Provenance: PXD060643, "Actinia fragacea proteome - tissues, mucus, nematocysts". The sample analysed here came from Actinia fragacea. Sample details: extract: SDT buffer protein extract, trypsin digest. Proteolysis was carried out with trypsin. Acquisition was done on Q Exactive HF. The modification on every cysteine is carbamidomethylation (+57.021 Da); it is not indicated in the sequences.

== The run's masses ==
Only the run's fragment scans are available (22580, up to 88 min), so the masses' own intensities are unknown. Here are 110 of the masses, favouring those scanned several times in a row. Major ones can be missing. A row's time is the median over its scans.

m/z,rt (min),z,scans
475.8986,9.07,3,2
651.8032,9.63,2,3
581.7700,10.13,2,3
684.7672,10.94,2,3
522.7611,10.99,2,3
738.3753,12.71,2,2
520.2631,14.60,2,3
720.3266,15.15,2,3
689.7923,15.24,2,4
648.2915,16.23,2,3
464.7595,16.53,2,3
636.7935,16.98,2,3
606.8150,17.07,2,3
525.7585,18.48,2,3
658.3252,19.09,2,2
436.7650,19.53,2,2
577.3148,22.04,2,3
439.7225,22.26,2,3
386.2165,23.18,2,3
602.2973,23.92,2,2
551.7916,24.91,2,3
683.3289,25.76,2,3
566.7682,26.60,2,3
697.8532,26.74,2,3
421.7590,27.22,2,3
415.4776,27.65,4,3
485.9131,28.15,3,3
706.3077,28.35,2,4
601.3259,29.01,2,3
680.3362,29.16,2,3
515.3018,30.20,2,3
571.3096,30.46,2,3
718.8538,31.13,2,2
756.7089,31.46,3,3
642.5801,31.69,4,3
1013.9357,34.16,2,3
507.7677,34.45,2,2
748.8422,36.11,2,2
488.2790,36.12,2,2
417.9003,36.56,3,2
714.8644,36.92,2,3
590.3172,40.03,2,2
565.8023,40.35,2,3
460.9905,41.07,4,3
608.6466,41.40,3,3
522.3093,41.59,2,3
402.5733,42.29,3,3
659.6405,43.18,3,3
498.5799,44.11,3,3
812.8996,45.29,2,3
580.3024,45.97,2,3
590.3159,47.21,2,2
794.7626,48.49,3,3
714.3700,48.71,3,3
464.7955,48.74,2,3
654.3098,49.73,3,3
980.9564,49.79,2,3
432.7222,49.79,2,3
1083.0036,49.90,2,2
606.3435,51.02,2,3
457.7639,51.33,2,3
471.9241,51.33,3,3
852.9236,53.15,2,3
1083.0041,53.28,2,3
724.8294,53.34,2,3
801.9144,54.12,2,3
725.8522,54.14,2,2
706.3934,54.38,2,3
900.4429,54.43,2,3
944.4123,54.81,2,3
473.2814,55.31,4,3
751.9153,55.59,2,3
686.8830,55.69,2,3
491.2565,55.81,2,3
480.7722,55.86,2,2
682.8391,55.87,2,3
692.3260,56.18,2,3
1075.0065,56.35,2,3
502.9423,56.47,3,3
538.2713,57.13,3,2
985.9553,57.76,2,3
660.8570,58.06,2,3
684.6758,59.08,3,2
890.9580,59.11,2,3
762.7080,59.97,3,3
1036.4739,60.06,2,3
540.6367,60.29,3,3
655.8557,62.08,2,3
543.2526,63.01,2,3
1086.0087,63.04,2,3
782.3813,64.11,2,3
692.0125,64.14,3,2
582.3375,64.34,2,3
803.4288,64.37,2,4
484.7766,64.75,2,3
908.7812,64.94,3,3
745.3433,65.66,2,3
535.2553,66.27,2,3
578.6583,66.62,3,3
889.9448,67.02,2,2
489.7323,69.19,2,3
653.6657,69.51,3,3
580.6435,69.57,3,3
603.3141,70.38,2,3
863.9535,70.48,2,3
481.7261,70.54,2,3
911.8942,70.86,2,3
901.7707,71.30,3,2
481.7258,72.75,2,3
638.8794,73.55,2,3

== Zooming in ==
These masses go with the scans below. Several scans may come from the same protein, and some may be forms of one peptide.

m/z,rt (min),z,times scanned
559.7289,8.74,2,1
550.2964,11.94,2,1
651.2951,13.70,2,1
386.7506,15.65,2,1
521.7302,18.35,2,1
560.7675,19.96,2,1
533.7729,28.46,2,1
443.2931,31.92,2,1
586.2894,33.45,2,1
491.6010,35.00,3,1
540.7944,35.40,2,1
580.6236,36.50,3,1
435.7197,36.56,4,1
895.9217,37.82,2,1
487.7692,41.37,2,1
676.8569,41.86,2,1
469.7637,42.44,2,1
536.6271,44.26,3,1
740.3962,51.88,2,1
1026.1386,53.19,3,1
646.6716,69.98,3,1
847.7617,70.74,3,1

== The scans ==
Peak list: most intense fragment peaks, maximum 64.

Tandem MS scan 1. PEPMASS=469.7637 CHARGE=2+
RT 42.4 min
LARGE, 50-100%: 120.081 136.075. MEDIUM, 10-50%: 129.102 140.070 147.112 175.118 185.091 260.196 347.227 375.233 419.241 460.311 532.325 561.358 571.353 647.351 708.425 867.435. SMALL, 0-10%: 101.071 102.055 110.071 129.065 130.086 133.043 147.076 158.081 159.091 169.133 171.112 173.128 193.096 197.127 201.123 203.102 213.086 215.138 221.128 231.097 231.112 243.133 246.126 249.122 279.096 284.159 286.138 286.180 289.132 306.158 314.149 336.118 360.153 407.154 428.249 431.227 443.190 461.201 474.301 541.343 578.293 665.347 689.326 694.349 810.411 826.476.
Candidates, best first:
* ETFTLSIK 99%
Protein: Guanylate-binding protein 2-like (LOC116308679, A0A6P8JF70, Actinia tenebrosa)
Peak labels: a1 at 102.06, F immonium at 120.08, y1-H2O at 129.10, y1-NH3 at 130.09, y1 at 147.11, a2 at 203.10, b2-H2O at 213.09, b2 at 231.10, y2 at 260.20, y3 at 347.23, b3-H2O at 360.15, y4 at 460.31, b4-H2O at 461.20, y5 at 561.36, y6 at 708.43

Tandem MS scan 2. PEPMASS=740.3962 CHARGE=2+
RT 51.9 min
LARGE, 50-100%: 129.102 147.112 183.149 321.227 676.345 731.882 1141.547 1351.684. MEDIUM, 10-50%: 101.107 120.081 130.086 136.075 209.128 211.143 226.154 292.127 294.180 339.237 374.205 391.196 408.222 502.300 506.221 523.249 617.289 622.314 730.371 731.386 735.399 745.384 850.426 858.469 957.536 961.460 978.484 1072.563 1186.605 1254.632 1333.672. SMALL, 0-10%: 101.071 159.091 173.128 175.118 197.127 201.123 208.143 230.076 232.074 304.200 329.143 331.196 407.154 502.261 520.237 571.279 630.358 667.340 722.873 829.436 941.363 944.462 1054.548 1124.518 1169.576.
Candidates, best first:
* KPIYQDLVDNFK 99%
Protein: Adenosine kinase (LOC116298541, A0A6P8IBL1, Actinia tenebrosa)
Peak labels: Q immonium at 101.07, a1 at 101.11, F immonium at 120.08, y1-H2O at 129.10, y1-NH3 at 130.09, Y immonium at 136.08, y1 at 147.11, PI-CO internal at 183.15, b2-H2O at 208.14, b2-NH3 at 209.13, PI internal at 211.14, b2 at 226.15, DN internal at 230.08, YQ internal at 292.13, y2 at 294.18, b3-H2O at 321.23, VDN internal at 329.14, b3 at 339.24, PIY internal at 374.21, y3-NH3 at 391.20, YQD internal at 407.15, y3 at 408.22, PIYQ internal at 502.26, b4 at 502.30, y4-NH3 at 506.22, IYQD internal at 520.24, y4 at 523.25, y9²⁺ at 571.28, PIYQD internal at 617.29, y5 at 622.31, b5 at 630.36, b11²⁺ at 667.34, y11²⁺ at 676.35, PIYQDL internal at 730.37, parent-H2O²⁺ at 731.39, parent-NH3²⁺ at 731.88, y6 at 735.40, b6 at 745.38, y7 at 850.43, b7 at 858.47, b8 at 957.54, y8-NH3 at 961.46, y8 at 978.48, b9-H2O at 1054.55, b9 at 1072.56, y9-NH3 at 1124.52, y9 at 1141.55, b10-NH3 at 1169.58, b10 at 1186.61, y10 at 1254.63, b11 at 1333.67, y11 at 1351.68

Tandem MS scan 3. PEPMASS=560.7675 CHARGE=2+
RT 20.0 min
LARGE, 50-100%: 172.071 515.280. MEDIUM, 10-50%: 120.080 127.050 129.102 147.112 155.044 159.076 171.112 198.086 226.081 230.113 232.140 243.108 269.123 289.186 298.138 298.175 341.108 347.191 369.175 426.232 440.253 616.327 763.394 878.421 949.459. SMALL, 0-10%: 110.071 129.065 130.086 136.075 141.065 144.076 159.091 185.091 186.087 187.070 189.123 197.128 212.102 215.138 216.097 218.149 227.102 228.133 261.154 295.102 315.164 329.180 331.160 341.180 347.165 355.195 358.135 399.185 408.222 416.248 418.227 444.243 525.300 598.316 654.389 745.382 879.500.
Candidates, best first:
* GNADFTPEAAK 99%
Protein: Death-associated protein 1-like (LOC116287174, A0A6P8GZT7, Actinia tenebrosa)
Peak labels: F immonium at 120.08, y1-H2O at 129.10, y1-NH3 at 130.09, a2 at 144.08, y1 at 147.11, b2-NH3 at 155.04, AD-CO internal at 159.08, b2 at 172.07, NA internal at 186.09, AD internal at 187.07, y2 at 218.15, b3-NH3 at 226.08, PE internal at 227.10, b3 at 243.11, y3 at 289.19, PEA internal at 298.14, b4-NH3 at 341.11, b4 at 358.14, PEAA internal at 369.18, TPEA internal at 399.19, y4 at 418.23, y5 at 515.28, y6-H2O at 598.32, y6 at 616.33, y7-H2O at 745.38, y7 at 763.39, y8 at 878.42, y9 at 949.46

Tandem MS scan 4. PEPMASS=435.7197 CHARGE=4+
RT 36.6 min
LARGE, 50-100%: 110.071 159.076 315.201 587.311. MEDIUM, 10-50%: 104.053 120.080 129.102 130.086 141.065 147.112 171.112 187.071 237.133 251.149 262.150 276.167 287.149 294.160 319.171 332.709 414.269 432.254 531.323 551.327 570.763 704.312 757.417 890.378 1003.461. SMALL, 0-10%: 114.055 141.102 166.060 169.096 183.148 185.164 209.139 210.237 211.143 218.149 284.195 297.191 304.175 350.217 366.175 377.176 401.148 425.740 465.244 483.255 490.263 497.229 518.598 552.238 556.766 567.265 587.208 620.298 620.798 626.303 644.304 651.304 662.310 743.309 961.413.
Candidates, best first:
* DAFRPGMDADIHVPAK 99%
Protein: Carboxypeptidase B-like (LOC116293333, A0A6P8HLJ0, Actinia tenebrosa)
Peak labels: M immonium at 104.05, H immonium at 110.07, F immonium at 120.08, y1-H2O at 129.10, y1-NH3 at 130.09, PA-CO internal at 141.10, y1 at 147.11, a2 at 159.08, PA internal at 169.10, b2 at 187.07, HV-CO internal at 209.14, y2 at 218.15, HV internal at 237.13, IH internal at 251.15, y5²⁺ at 276.17, y3-H2O at 297.19, FR internal at 304.18, y3 at 315.20, y6²⁺ at 332.71, IHV internal at 350.22, DIH internal at 366.18, PGMD internal at 401.15, y4 at 414.27, y8²⁺ at 425.74, DIHV internal at 465.24, y9²⁺ at 483.26, y14³⁺ at 518.60, y5 at 551.33, PGMDAD internal at 587.21, b6-H2O at 626.30, b8 at 890.38, b9 at 961.41

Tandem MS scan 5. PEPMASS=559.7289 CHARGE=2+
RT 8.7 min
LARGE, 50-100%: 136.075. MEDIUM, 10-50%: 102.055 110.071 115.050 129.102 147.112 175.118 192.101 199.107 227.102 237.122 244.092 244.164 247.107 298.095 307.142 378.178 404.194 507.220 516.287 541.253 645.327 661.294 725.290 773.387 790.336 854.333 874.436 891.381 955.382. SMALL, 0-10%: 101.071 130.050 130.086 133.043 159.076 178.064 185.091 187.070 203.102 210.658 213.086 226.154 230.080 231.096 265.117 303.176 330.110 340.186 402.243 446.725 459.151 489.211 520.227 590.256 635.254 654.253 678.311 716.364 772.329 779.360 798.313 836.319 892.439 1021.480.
Candidates, best first:
* YTEAM(+15.99)EACK 99%
Protein: 14-3-3-like protein 2 (LOC116286467, A0A6P8H7Y1, Actinia tenebrosa)
Peak labels: E immonium at 102.06, y1-H2O at 129.10, y1-NH3 at 130.09, C(cam) immonium at 133.04, Y immonium at 136.08, y1 at 147.11, a2 at 237.12, b2-H2O at 247.11, b2 at 265.12, y2 at 307.14, y3 at 378.18, y4-H2O at 489.21, y4 at 507.22, y5-CH4SO at 590.26, y5 at 654.25, y6-CH4SO at 661.29, y6 at 725.29, y7-CH4SO at 790.34, y7-H2O at 836.32, y7 at 854.33, y8-CH4SO at 891.38, y8 at 955.38

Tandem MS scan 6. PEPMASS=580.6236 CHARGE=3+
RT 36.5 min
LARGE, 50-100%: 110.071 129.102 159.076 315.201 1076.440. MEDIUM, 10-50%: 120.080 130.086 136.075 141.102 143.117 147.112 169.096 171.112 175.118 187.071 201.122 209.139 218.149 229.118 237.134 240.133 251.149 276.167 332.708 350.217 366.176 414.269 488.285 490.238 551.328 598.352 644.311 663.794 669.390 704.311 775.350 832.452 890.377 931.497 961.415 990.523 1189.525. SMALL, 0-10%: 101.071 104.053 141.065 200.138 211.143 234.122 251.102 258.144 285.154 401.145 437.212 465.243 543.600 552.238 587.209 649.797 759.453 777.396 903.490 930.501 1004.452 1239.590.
The same neutral mass as scan 4, at another charge and at about the same time. Shared peaks include scan 4's b9, y1, y2, y3, y4, y5, y5²⁺ and y6²⁺.
Candidates, best first:
* DAFRPGMDADIHVPAK 99%
Protein: Carboxypeptidase B-like (LOC116293333, A0A6P8HLJ0, Actinia tenebrosa)
Peak labels: M immonium at 104.05, H immonium at 110.07, F immonium at 120.08, y1-H2O at 129.10, y1-NH3 at 130.09, PA-CO internal at 141.10, y1 at 147.11, a2 at 159.08, PA internal at 169.10, b2 at 187.07, y2-H2O at 200.14, y2-NH3 at 201.12, HV-CO internal at 209.14, y2 at 218.15, DI internal at 229.12, HV internal at 237.13, IH internal at 251.15, y5²⁺ at 276.17, y3 at 315.20, y6²⁺ at 332.71, IHV internal at 350.22, DIH internal at 366.18, PGMD internal at 401.15, y4 at 414.27, ADIH internal at 437.21, DIHV internal at 465.24, b4 at 490.24, y5 at 551.33, PGMDAD internal at 587.21, b6 at 644.31, b12²⁺ at 663.79, b7 at 775.35, y14²⁺ at 777.40, b8 at 890.38, b9 at 961.42, b10 at 1076.44, b11 at 1189.53

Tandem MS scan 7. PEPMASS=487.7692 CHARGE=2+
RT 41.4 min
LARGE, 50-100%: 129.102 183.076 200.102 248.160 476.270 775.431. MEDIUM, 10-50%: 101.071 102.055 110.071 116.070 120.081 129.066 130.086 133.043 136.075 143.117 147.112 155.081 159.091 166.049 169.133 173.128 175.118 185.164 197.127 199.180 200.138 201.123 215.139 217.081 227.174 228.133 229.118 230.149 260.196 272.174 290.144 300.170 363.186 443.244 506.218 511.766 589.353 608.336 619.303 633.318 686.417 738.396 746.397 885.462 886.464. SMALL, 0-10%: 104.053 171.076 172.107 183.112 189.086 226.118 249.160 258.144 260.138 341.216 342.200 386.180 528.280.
Candidates, best first:
* AQWLLDTK 99%
Protein: Adenosine kinase (LOC116298541, A0A6P8IBL1, Actinia tenebrosa)
Peak labels: Q immonium at 101.07, y1-H2O at 129.10, y1-NH3 at 130.09, y1 at 147.11, W immonium at 159.09, a2 at 172.11, b2-NH3 at 183.08, DT-CO internal at 189.09, LL-CO internal at 199.18, b2 at 200.10, LD-CO internal at 201.12, DT internal at 217.08, LL internal at 227.17, LD internal at 229.12, y2-H2O at 230.15, y2 at 248.16, WL-CO internal at 272.17, WL internal at 300.17, LLD internal at 342.20, y3 at 363.19, b3 at 386.18, y7-H2O²⁺ at 443.24, y4 at 476.27, WLLD internal at 528.28, y5 at 589.35, y6 at 775.43, y7-NH3 at 886.46

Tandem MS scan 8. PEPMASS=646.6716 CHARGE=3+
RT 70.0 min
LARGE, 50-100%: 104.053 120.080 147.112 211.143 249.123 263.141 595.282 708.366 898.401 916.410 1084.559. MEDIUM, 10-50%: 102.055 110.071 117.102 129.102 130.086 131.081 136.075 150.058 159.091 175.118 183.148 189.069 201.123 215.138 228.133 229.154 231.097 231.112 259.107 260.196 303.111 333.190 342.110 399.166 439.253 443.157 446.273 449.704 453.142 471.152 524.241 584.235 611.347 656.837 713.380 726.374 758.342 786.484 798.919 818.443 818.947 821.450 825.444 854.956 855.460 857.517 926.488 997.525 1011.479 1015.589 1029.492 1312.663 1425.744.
Candidates, best first:
* MGNPLLDISATVDHDVLK 99%
Protein: Adenosine kinase (LOC116298541, A0A6P8IBL1, Actinia tenebrosa)
Peak labels: M immonium at 104.05, H immonium at 110.07, y1-H2O at 129.10, y1-NH3 at 130.09, y1 at 147.11, b2 at 189.07, y2 at 260.20, b3 at 303.11, PLLD internal at 439.25, y5 at 611.35, y12²⁺ at 656.84, y6-H2O at 708.37, y13²⁺ at 713.38, y6 at 726.37, y15²⁺ at 818.44, y15²⁺ iso1 at 818.95, y7 at 825.44, y8 at 926.49, y9 at 997.53, y10 at 1084.56, y12 at 1312.66, y13 at 1425.74

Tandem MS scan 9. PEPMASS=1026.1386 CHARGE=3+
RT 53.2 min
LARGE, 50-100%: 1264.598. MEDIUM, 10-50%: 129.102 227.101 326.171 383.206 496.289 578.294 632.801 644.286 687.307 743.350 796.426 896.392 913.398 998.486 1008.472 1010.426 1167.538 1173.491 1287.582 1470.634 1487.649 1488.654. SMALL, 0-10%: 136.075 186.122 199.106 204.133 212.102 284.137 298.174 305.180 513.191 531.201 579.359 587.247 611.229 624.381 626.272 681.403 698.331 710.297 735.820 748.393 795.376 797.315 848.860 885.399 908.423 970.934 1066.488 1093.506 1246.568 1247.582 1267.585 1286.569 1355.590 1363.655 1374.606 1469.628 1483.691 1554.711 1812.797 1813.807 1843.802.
Candidates, best first:
* MEDANVHVNYLSNPEVPTGTCAVCITGK 99%
Protein: Adenosine kinase (LOC116298541, A0A6P8IBL1, Actinia tenebrosa)
Peak labels: y1-H2O at 129.10, Y immonium at 136.08, y2-H2O at 186.12, PT internal at 199.11, y2 at 204.13, NP internal at 212.10, PE internal at 227.10, VPT internal at 298.17, y3 at 305.18, PEV internal at 326.17, y5 at 578.29, b10²⁺ at 587.25, y12²⁺ at 632.80, b12²⁺ at 687.31, b13-NH3²⁺ at 735.82, y7 at 748.39, y15²⁺ at 795.38, b7 at 797.32, b15-NH3²⁺ at 848.86, b8 at 896.39, y8 at 908.42, b9 at 1010.43, y10 at 1066.49, y11 at 1167.54, b10 at 1173.49, y12-H2O at 1246.57, y12-NH3 at 1247.58, y12 at 1264.60, b11 at 1286.57, b11 iso1 at 1287.58, b12-H2O at 1355.59, y13 at 1363.66, b13-H2O at 1469.63, b13-NH3 at 1470.63, b13 at 1487.65, b13 iso1 at 1488.65, b16 at 1812.80, b16 iso1 at 1813.81

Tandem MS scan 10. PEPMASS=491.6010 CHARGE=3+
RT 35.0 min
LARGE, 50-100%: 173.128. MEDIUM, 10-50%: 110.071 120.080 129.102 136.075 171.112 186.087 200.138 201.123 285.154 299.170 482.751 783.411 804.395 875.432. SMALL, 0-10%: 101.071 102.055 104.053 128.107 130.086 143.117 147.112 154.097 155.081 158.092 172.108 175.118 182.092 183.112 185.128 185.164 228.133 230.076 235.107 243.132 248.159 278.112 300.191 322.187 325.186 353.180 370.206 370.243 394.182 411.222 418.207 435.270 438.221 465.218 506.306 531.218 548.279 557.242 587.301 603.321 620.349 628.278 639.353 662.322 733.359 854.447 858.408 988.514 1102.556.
Candidates, best first:
* SLVANLAAANHYTK 99%
Protein: Adenosine kinase (LOC116298541, A0A6P8IBL1, Actinia tenebrosa)
Peak labels: H immonium at 110.07, y1-H2O at 129.10, y1-NH3 at 130.09, Y immonium at 136.08, VA-CO internal at 143.12, y1 at 147.11, AN-CO internal at 158.09, VA internal at 171.11, a2 at 173.13, b2-H2O at 183.11, LA internal at 185.13, AN internal at 186.09, NL-CO internal at 200.14, b2 at 201.12, NL internal at 228.13, y2 at 248.16, VAN internal at 285.15, ANL internal at 299.17, b3 at 300.19, ANLA internal at 370.21, AANH internal at 394.18, y3 at 411.22, y8²⁺ at 438.22, y4 at 548.28, y11²⁺ at 587.30, y5 at 662.32, y6 at 733.36, y7 at 804.40, y8-NH3 at 858.41, y8 at 875.43, y9 at 988.51, y10 at 1102.56

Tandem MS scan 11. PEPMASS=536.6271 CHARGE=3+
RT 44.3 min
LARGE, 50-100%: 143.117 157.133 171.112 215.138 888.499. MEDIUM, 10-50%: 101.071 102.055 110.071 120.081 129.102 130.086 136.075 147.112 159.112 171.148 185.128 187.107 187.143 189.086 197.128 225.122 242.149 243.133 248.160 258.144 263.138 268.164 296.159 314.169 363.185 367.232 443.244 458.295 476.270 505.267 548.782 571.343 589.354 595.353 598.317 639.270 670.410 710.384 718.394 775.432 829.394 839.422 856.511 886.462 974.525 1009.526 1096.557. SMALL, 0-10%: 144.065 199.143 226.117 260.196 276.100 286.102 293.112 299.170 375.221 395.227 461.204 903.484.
Candidates, best first:
* ELAVVSGLEDHPTIK 99%
Protein: Carboxypeptidase B-like (LOC116293333, A0A6P8HLJ0, Actinia tenebrosa)
Peak labels: a1 at 102.06, H immonium at 110.07, y1-H2O at 129.10, y1-NH3 at 130.09, y1 at 147.11, a2 at 215.14, b2-H2O at 225.12, b2 at 243.13, SGL internal at 258.14, y2 at 260.20, b3-H2O at 296.16, b3 at 314.17, b4-H2O at 395.23, y4 at 458.30, y9²⁺ at 505.27, y10²⁺ at 548.78, y5 at 595.35, y11²⁺ at 598.32, y6 at 710.38, y7 at 839.42, y9 at 1009.53, y10 at 1096.56

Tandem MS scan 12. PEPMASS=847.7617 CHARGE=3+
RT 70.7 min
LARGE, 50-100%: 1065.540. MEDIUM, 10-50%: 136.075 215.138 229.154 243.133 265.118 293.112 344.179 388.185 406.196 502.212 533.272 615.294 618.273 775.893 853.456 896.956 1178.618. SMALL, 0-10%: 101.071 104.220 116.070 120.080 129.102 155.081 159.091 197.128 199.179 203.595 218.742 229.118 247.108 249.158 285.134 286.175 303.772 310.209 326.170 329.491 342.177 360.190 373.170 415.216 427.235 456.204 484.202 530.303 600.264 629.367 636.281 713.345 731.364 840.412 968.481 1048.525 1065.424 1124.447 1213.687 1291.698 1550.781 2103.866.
Candidates, best first:
* EYLETILEGSDILPDSHVQNLR 90%
Protein: gamma-glutamylcyclotransferase (LOC116287196, A0A6P8H2P5, Actinia tenebrosa)
Peak labels: Q immonium at 101.07, Y immonium at 136.08, TI-H2O internal at 197.13, TI internal at 215.14, DI internal at 229.12, LE internal at 243.13, a2 at 265.12, b2 at 293.11, LPD internal at 326.17, VQN internal at 342.18, LET internal at 344.18, GSDI internal at 373.17, b3-H2O at 388.19, b3 at 406.20, y7²⁺ at 427.24, y4 at 530.30, y9²⁺ at 533.27, b5-H2O at 618.27, y5 at 629.37, b5 at 636.28, b6-H2O at 731.36, y14²⁺ at 775.89, y15²⁺ at 840.41, y7 at 853.46, y16²⁺ at 896.96, y8 at 968.48, b9 at 1048.53, y9 at 1065.54, y10 at 1178.62, y11 at 1291.70, y14 at 1550.78

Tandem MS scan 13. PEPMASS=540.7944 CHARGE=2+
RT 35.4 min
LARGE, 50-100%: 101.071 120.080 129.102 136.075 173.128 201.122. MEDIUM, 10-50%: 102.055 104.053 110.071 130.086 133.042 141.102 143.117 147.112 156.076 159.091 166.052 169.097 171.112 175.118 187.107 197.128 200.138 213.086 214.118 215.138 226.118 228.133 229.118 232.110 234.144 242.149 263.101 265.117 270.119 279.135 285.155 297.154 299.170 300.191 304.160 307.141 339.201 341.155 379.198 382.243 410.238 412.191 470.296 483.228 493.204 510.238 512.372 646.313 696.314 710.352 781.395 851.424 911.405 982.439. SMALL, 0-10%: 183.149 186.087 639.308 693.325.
Relative to scan 10, the neutral mass is about 392.21 Da lighter. The peaks in common include that scan's b2 and b3. Moved by the same mass: scan 10's y4 to 156.08 (y1 here), y5 to 270.12 (y2 here), y6 to 341.16 (y3 here), y7 to 412.19 (y4 here), y8 to 483.23 (y5 here).
Candidates, best first:
* SLVANLAAANH 99%
Protein: Adenosine kinase (LOC116298541, A0A6P8IBL1, Actinia tenebrosa)
Peak labels: H immonium at 110.07, y1 at 156.08, a2 at 173.13, b2 at 201.12, AAA internal at 214.12, y2 at 270.12, VAN internal at 285.16, ANL internal at 299.17, b3 at 300.19, y3 at 341.16, y4 at 412.19, y5 at 483.23, y7-NH3 at 693.33, y7 at 710.35, y8 at 781.40

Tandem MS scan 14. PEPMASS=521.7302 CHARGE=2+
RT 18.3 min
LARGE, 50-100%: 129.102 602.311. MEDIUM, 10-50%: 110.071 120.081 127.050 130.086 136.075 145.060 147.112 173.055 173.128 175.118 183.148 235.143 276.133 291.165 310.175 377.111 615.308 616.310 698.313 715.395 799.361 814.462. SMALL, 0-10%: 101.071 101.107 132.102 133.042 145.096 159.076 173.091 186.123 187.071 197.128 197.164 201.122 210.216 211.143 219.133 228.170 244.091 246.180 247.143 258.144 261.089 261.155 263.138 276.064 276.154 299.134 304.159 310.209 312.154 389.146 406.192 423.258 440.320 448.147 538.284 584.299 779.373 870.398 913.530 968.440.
Candidates, best first:
* GDATCDIYK 99%
Protein: Chymotrypsin-C-like (LOC116305895, A0A6P8J215, Actinia tenebrosa)
Peak labels: K immonium at 101.11, y1-H2O at 129.10, y1-NH3 at 130.09, C(cam) immonium at 133.04, Y immonium at 136.08, a2 at 145.06, y1 at 147.11, b2 at 173.06, b3 at 244.09, y2 at 310.18, TCD internal at 377.11, CDI internal at 389.15, y3 at 423.26, DATC internal at 448.15, y4 at 538.28, y5 at 698.31, y6 at 799.36, y7 at 870.40

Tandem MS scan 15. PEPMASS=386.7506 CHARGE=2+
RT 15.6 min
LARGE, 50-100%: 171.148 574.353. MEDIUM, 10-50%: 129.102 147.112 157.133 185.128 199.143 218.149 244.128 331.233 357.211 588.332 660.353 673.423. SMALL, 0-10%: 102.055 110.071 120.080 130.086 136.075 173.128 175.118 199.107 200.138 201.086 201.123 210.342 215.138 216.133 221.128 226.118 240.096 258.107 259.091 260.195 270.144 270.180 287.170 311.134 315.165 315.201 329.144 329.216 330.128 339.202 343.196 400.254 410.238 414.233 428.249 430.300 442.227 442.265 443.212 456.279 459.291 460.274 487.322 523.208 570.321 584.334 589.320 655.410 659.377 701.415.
Candidates, best first:
* VVSGVIAK 99%
Protein: Death-associated protein 1-like (LOC116287174, A0A6P8GZT7, Actinia tenebrosa)
Peak labels: y1-H2O at 129.10, y1-NH3 at 130.09, y1 at 147.11, IA-CO internal at 157.13, a2 at 171.15, IA internal at 185.13, b2 at 199.14, y2-H2O at 200.14, y2-NH3 at 201.12, y2 at 218.15, VSG-H2O internal at 226.12, VSG internal at 244.13, GVI internal at 270.18, a4 at 315.20, y3 at 331.23, b4 at 343.20, SGVI internal at 357.21, y4 at 430.30, b5 at 442.27, y5 at 487.32, y6 at 574.35, y7-H2O at 655.41, y7 at 673.42

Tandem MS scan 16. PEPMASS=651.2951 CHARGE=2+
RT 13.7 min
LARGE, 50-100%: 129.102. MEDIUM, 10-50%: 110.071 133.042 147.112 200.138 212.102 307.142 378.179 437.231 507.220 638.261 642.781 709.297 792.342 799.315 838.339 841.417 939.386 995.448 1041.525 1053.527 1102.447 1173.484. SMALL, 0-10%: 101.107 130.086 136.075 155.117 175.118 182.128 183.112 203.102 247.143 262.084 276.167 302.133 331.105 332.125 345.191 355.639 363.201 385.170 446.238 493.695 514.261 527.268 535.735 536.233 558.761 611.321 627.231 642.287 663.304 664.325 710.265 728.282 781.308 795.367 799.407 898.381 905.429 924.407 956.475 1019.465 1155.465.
Relative to scan 5, this peptide measures about 183.13 Da heavier. Recurring here: that scan's y1, y2, y3 and y4.
Candidates, best first:
* KAYTEAMEACK 99%
Protein: 14-3-3-like protein 2 (LOC116286467, A0A6P8H7Y1, Actinia tenebrosa)
Peak labels: a1 at 101.11, y1-H2O at 129.10, y1-NH3 at 130.09, C(cam) immonium at 133.04, Y immonium at 136.08, y1 at 147.11, b2-H2O at 182.13, b2-NH3 at 183.11, b2 at 200.14, TEA internal at 302.13, y2 at 307.14, EAM internal at 332.13, b3-H2O at 345.19, b3 at 363.20, y3 at 378.18, b4-H2O at 446.24, y4 at 507.22, y5 at 638.26, parent-H2O²⁺ at 642.29, parent-NH3²⁺ at 642.78, b6 at 664.33, y6 at 709.30, b7 at 795.37, y7 at 838.34, b8 at 924.41, y8 at 939.39, b9 at 995.45, y9 at 1102.45, b10 at 1155.47, y10 at 1173.48

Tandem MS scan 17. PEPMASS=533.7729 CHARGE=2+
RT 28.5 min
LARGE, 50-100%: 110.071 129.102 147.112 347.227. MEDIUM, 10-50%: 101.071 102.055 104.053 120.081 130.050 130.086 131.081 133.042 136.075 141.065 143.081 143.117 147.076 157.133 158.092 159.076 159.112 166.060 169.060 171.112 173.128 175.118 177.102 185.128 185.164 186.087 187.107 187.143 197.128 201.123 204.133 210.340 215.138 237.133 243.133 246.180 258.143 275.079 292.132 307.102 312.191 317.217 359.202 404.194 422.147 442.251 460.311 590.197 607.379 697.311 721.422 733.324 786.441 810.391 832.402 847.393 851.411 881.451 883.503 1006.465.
Candidates, best first:
* ANCNFITVK 99%
Protein: Chymotrypsin-C-like (LOC116305895, A0A6P8J215, Actinia tenebrosa)
Peak labels: F immonium at 120.08, y1-H2O at 129.10, y1-NH3 at 130.09, C(cam) immonium at 133.04, y1 at 147.11, a2 at 158.09, b2-NH3 at 169.06, b2 at 186.09, y2 at 246.18, y3 at 347.23, CNF internal at 422.15, y4 at 460.31, b5-NH3 at 590.20, y5 at 607.38, y6 at 721.42, y7 at 881.45

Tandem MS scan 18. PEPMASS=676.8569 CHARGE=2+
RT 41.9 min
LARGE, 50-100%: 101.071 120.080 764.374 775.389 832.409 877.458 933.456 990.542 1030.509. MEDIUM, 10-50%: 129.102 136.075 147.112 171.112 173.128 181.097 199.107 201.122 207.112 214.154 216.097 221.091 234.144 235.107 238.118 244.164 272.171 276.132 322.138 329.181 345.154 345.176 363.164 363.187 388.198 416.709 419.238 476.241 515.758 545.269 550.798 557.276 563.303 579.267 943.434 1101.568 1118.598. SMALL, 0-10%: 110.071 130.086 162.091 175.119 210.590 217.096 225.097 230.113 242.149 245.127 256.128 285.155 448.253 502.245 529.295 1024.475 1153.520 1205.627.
Candidates, best first: unidentified

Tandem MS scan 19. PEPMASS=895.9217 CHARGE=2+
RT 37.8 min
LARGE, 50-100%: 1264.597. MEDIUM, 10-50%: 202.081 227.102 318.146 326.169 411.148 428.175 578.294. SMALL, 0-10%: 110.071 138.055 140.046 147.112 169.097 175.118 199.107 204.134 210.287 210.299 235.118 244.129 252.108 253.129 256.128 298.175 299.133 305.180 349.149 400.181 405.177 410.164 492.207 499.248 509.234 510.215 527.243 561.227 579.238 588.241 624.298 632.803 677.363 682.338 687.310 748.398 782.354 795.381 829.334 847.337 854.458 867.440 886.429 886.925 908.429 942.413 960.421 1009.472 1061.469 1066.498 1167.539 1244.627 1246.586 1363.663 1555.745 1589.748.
Compared with scan 9, the neutral mass is about 1285.57 Da lighter. Recurring here: that scan's y7, y8, y10, y11, y12, y12²⁺, y13 and y15²⁺. Moved by the same mass: scan 9's b13 to 202.08 (b2 here), b16 to 527.24 (b5 here).
Candidates, best first:
* SNPEVPTGTCAVCITGK 99%
Protein: Adenosine kinase (LOC116298541, A0A6P8IBL1, Actinia tenebrosa)
Peak labels: y1 at 147.11, PT internal at 199.11, b2 at 202.08, y2 at 204.13, PE internal at 227.10, PTG internal at 256.13, VPT internal at 298.18, b3 at 299.13, y3 at 305.18, PEV internal at 326.17, a4 at 400.18, b4-H2O at 410.16, b4-NH3 at 411.15, b4 at 428.18, a5 at 499.25, b5-H2O at 509.23, b5-NH3 at 510.22, b5 at 527.24, y5 at 578.29, PTGTCA internal at 588.24, b6 at 624.30, y12²⁺ at 632.80, y6 at 677.36, y13²⁺ at 682.34, y7 at 748.40, y15²⁺ at 795.38, y8 at 908.43, y9 at 1009.47, y10 at 1066.50, y11 at 1167.54, y12-H2O at 1246.59, y12 at 1264.60, y13 at 1363.66, y15 at 1589.75

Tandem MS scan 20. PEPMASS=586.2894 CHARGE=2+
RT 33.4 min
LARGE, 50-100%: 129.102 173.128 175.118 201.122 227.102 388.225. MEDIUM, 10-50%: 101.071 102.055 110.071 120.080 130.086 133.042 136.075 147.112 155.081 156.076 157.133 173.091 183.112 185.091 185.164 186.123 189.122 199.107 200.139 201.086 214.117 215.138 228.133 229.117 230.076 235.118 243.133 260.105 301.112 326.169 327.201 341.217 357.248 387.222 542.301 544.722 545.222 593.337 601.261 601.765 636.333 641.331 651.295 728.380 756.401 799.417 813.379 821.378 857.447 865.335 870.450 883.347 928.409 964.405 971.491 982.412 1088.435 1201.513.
Candidates, best first:
* AENTYTVFAR 85%
* anything else 15%
Protein: Chymotrypsin-C-like (LOC116305895, A0A6P8J215, Actinia tenebrosa)
Peak labels: E immonium at 102.06, F immonium at 120.08, Y immonium at 136.08, a2 at 173.09, y1 at 175.12, b2 at 201.09, y5 at 593.34, y6 at 756.40, y7 at 857.45, y8 at 971.49

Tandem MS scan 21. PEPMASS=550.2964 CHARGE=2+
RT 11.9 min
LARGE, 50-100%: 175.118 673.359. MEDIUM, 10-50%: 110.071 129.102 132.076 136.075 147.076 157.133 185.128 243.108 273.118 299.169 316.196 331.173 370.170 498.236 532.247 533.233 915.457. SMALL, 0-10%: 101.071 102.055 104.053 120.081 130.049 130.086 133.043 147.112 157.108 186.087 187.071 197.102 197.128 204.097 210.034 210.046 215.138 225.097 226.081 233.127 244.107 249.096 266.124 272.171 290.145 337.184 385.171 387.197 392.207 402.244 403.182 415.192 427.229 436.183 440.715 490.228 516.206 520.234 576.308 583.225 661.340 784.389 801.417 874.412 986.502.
Candidates, best first:
* LANQPSSVQR 99%
Protein: Carboxypeptidase B-like (LOC116293333, A0A6P8HLJ0, Actinia tenebrosa)
Peak labels: Q immonium at 101.07, y1-H2O at 157.11, a2 at 157.13, y1 at 175.12, b2 at 185.13, b3 at 299.17, y6²⁺ at 337.18, y7-H2O²⁺ at 392.21, y3 at 402.24, b4 at 427.23, y5 at 576.31, y6 at 673.36, y7-NH3 at 784.39, y7 at 801.42, y8 at 915.46, y9 at 986.50

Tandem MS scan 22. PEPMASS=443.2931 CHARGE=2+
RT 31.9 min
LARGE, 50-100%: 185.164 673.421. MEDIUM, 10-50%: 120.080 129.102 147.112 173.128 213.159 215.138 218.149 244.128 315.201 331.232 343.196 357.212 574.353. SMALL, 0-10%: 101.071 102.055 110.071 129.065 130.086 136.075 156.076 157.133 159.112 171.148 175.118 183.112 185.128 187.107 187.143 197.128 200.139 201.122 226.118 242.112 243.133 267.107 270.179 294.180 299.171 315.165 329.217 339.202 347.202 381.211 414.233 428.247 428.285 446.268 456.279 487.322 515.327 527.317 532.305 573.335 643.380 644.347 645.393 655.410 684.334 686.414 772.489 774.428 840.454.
Relative to scan 15, the neutral mass is about 113.08 Da heavier. Recurring here: that scan's y1, y2, y3, y5, y6 and y7. Shifted by that mass: that scan's b4 to 456.28 (b5 here).
Candidates, best first:
* LVVSGVIAK 99%
Protein: Death-associated protein 1-like (LOC116287174, A0A6P8GZT7, Actinia tenebrosa)
Peak labels: y1-H2O at 129.10, y1-NH3 at 130.09, y1 at 147.11, IA-CO internal at 157.13, VS-CO internal at 159.11, IA internal at 185.13, a2 at 185.16, VS internal at 187.11, y2-H2O at 200.14, y2-NH3 at 201.12, b2 at 213.16, y2 at 218.15, VSG-H2O internal at 226.12, VSG internal at 244.13, GVI internal at 270.18, y3 at 331.23, VVSG internal at 343.20, SGVI internal at 357.21, a5 at 428.29, b5 at 456.28, y5 at 487.32, y6 at 574.35, y7-H2O at 655.41, y7 at 673.42, y8 at 772.49

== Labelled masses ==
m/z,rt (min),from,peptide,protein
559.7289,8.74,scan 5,YTEAM(+15.99)EACK,14-3-3-like protein 2 (A0A6P8H7Y1)
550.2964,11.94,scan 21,LANQPSSVQR,Carboxypeptidase B-like (A0A6P8HLJ0)
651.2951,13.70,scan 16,KAYTEAMEACK,14-3-3-like protein 2 (A0A6P8H7Y1)
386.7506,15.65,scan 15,VVSGVIAK,Death-associated protein 1-like (A0A6P8GZT7)
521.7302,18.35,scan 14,GDATCDIYK,Chymotrypsin-C-like (A0A6P8J215)
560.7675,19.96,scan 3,GNADFTPEAAK,Death-associated protein 1-like (A0A6P8GZT7)
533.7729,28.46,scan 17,ANCNFITVK,Chymotrypsin-C-like (A0A6P8J215)
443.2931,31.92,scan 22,LVVSGVIAK,Death-associated protein 1-like (A0A6P8GZT7)
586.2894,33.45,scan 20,AENTYTVFAR,Chymotrypsin-C-like (A0A6P8J215)
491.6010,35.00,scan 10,SLVANLAAANHYTK,Adenosine kinase (A0A6P8IBL1)
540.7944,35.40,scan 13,SLVANLAAANH,Adenosine kinase (A0A6P8IBL1)
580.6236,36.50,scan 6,DAFRPGMDADIHVPAK,Carboxypeptidase B-like (A0A6P8HLJ0)
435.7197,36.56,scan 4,DAFRPGMDADIHVPAK,Carboxypeptidase B-like (A0A6P8HLJ0)
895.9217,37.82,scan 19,SNPEVPTGTCAVCITGK,Adenosine kinase (A0A6P8IBL1)
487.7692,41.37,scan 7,AQWLLDTK,Adenosine kinase (A0A6P8IBL1)
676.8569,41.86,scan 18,not assigned,-
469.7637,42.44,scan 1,ETFTLSIK,Guanylate-binding protein 2-like (A0A6P8JF70)
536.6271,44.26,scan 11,ELAVVSGLEDHPTIK,Carboxypeptidase B-like (A0A6P8HLJ0)
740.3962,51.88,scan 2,KPIYQDLVDNFK,Adenosine kinase (A0A6P8IBL1)
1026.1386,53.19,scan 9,MEDANVHVNYLSNPEVPTGTCAVCITGK,Adenosine kinase (A0A6P8IBL1)
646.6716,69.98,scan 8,MGNPLLDISATVDHDVLK,Adenosine kinase (A0A6P8IBL1)
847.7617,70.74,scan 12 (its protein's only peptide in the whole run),EYLETILEGSDILPDSHVQNLR,gamma-glutamylcyclotransferase (A0A6P8H2P5) (rests on one peptide)

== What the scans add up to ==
- Scans 2, 7, 8, 9, 10, 13 and 19: 7 peptides of Adenosine kinase (LOC116298541, A0A6P8IBL1, Actinia tenebrosa). These scans cover residues 20-37, 54-65, 81-88, 110-137 and 140-153 of its 351 residues.
- Scans 3, 15 and 22: 3 peptides of Death-associated protein 1-like (LOC116287174, A0A6P8GZT7, Actinia tenebrosa). These scans cover residues 60-79 of its 111 residues.
- Scans 4, 6, 11 and 21: 3 peptides of Carboxypeptidase B-like (LOC116293333, A0A6P8HLJ0, Actinia tenebrosa). These scans cover residues 38-52, 58-73 and 130-139 of its 421 residues.
- Scans 5 and 16: 2 peptides of 14-3-3-like protein 2 (LOC116286467, A0A6P8H7Y1, Actinia tenebrosa). These scans cover residues 149-159 of its 242 residues.
- Scans 14, 17 and 20: 3 peptides of Chymotrypsin-C-like (LOC116305895, A0A6P8J215, Actinia tenebrosa). These scans cover residues 249-258 and 293-310 of its 324 residues.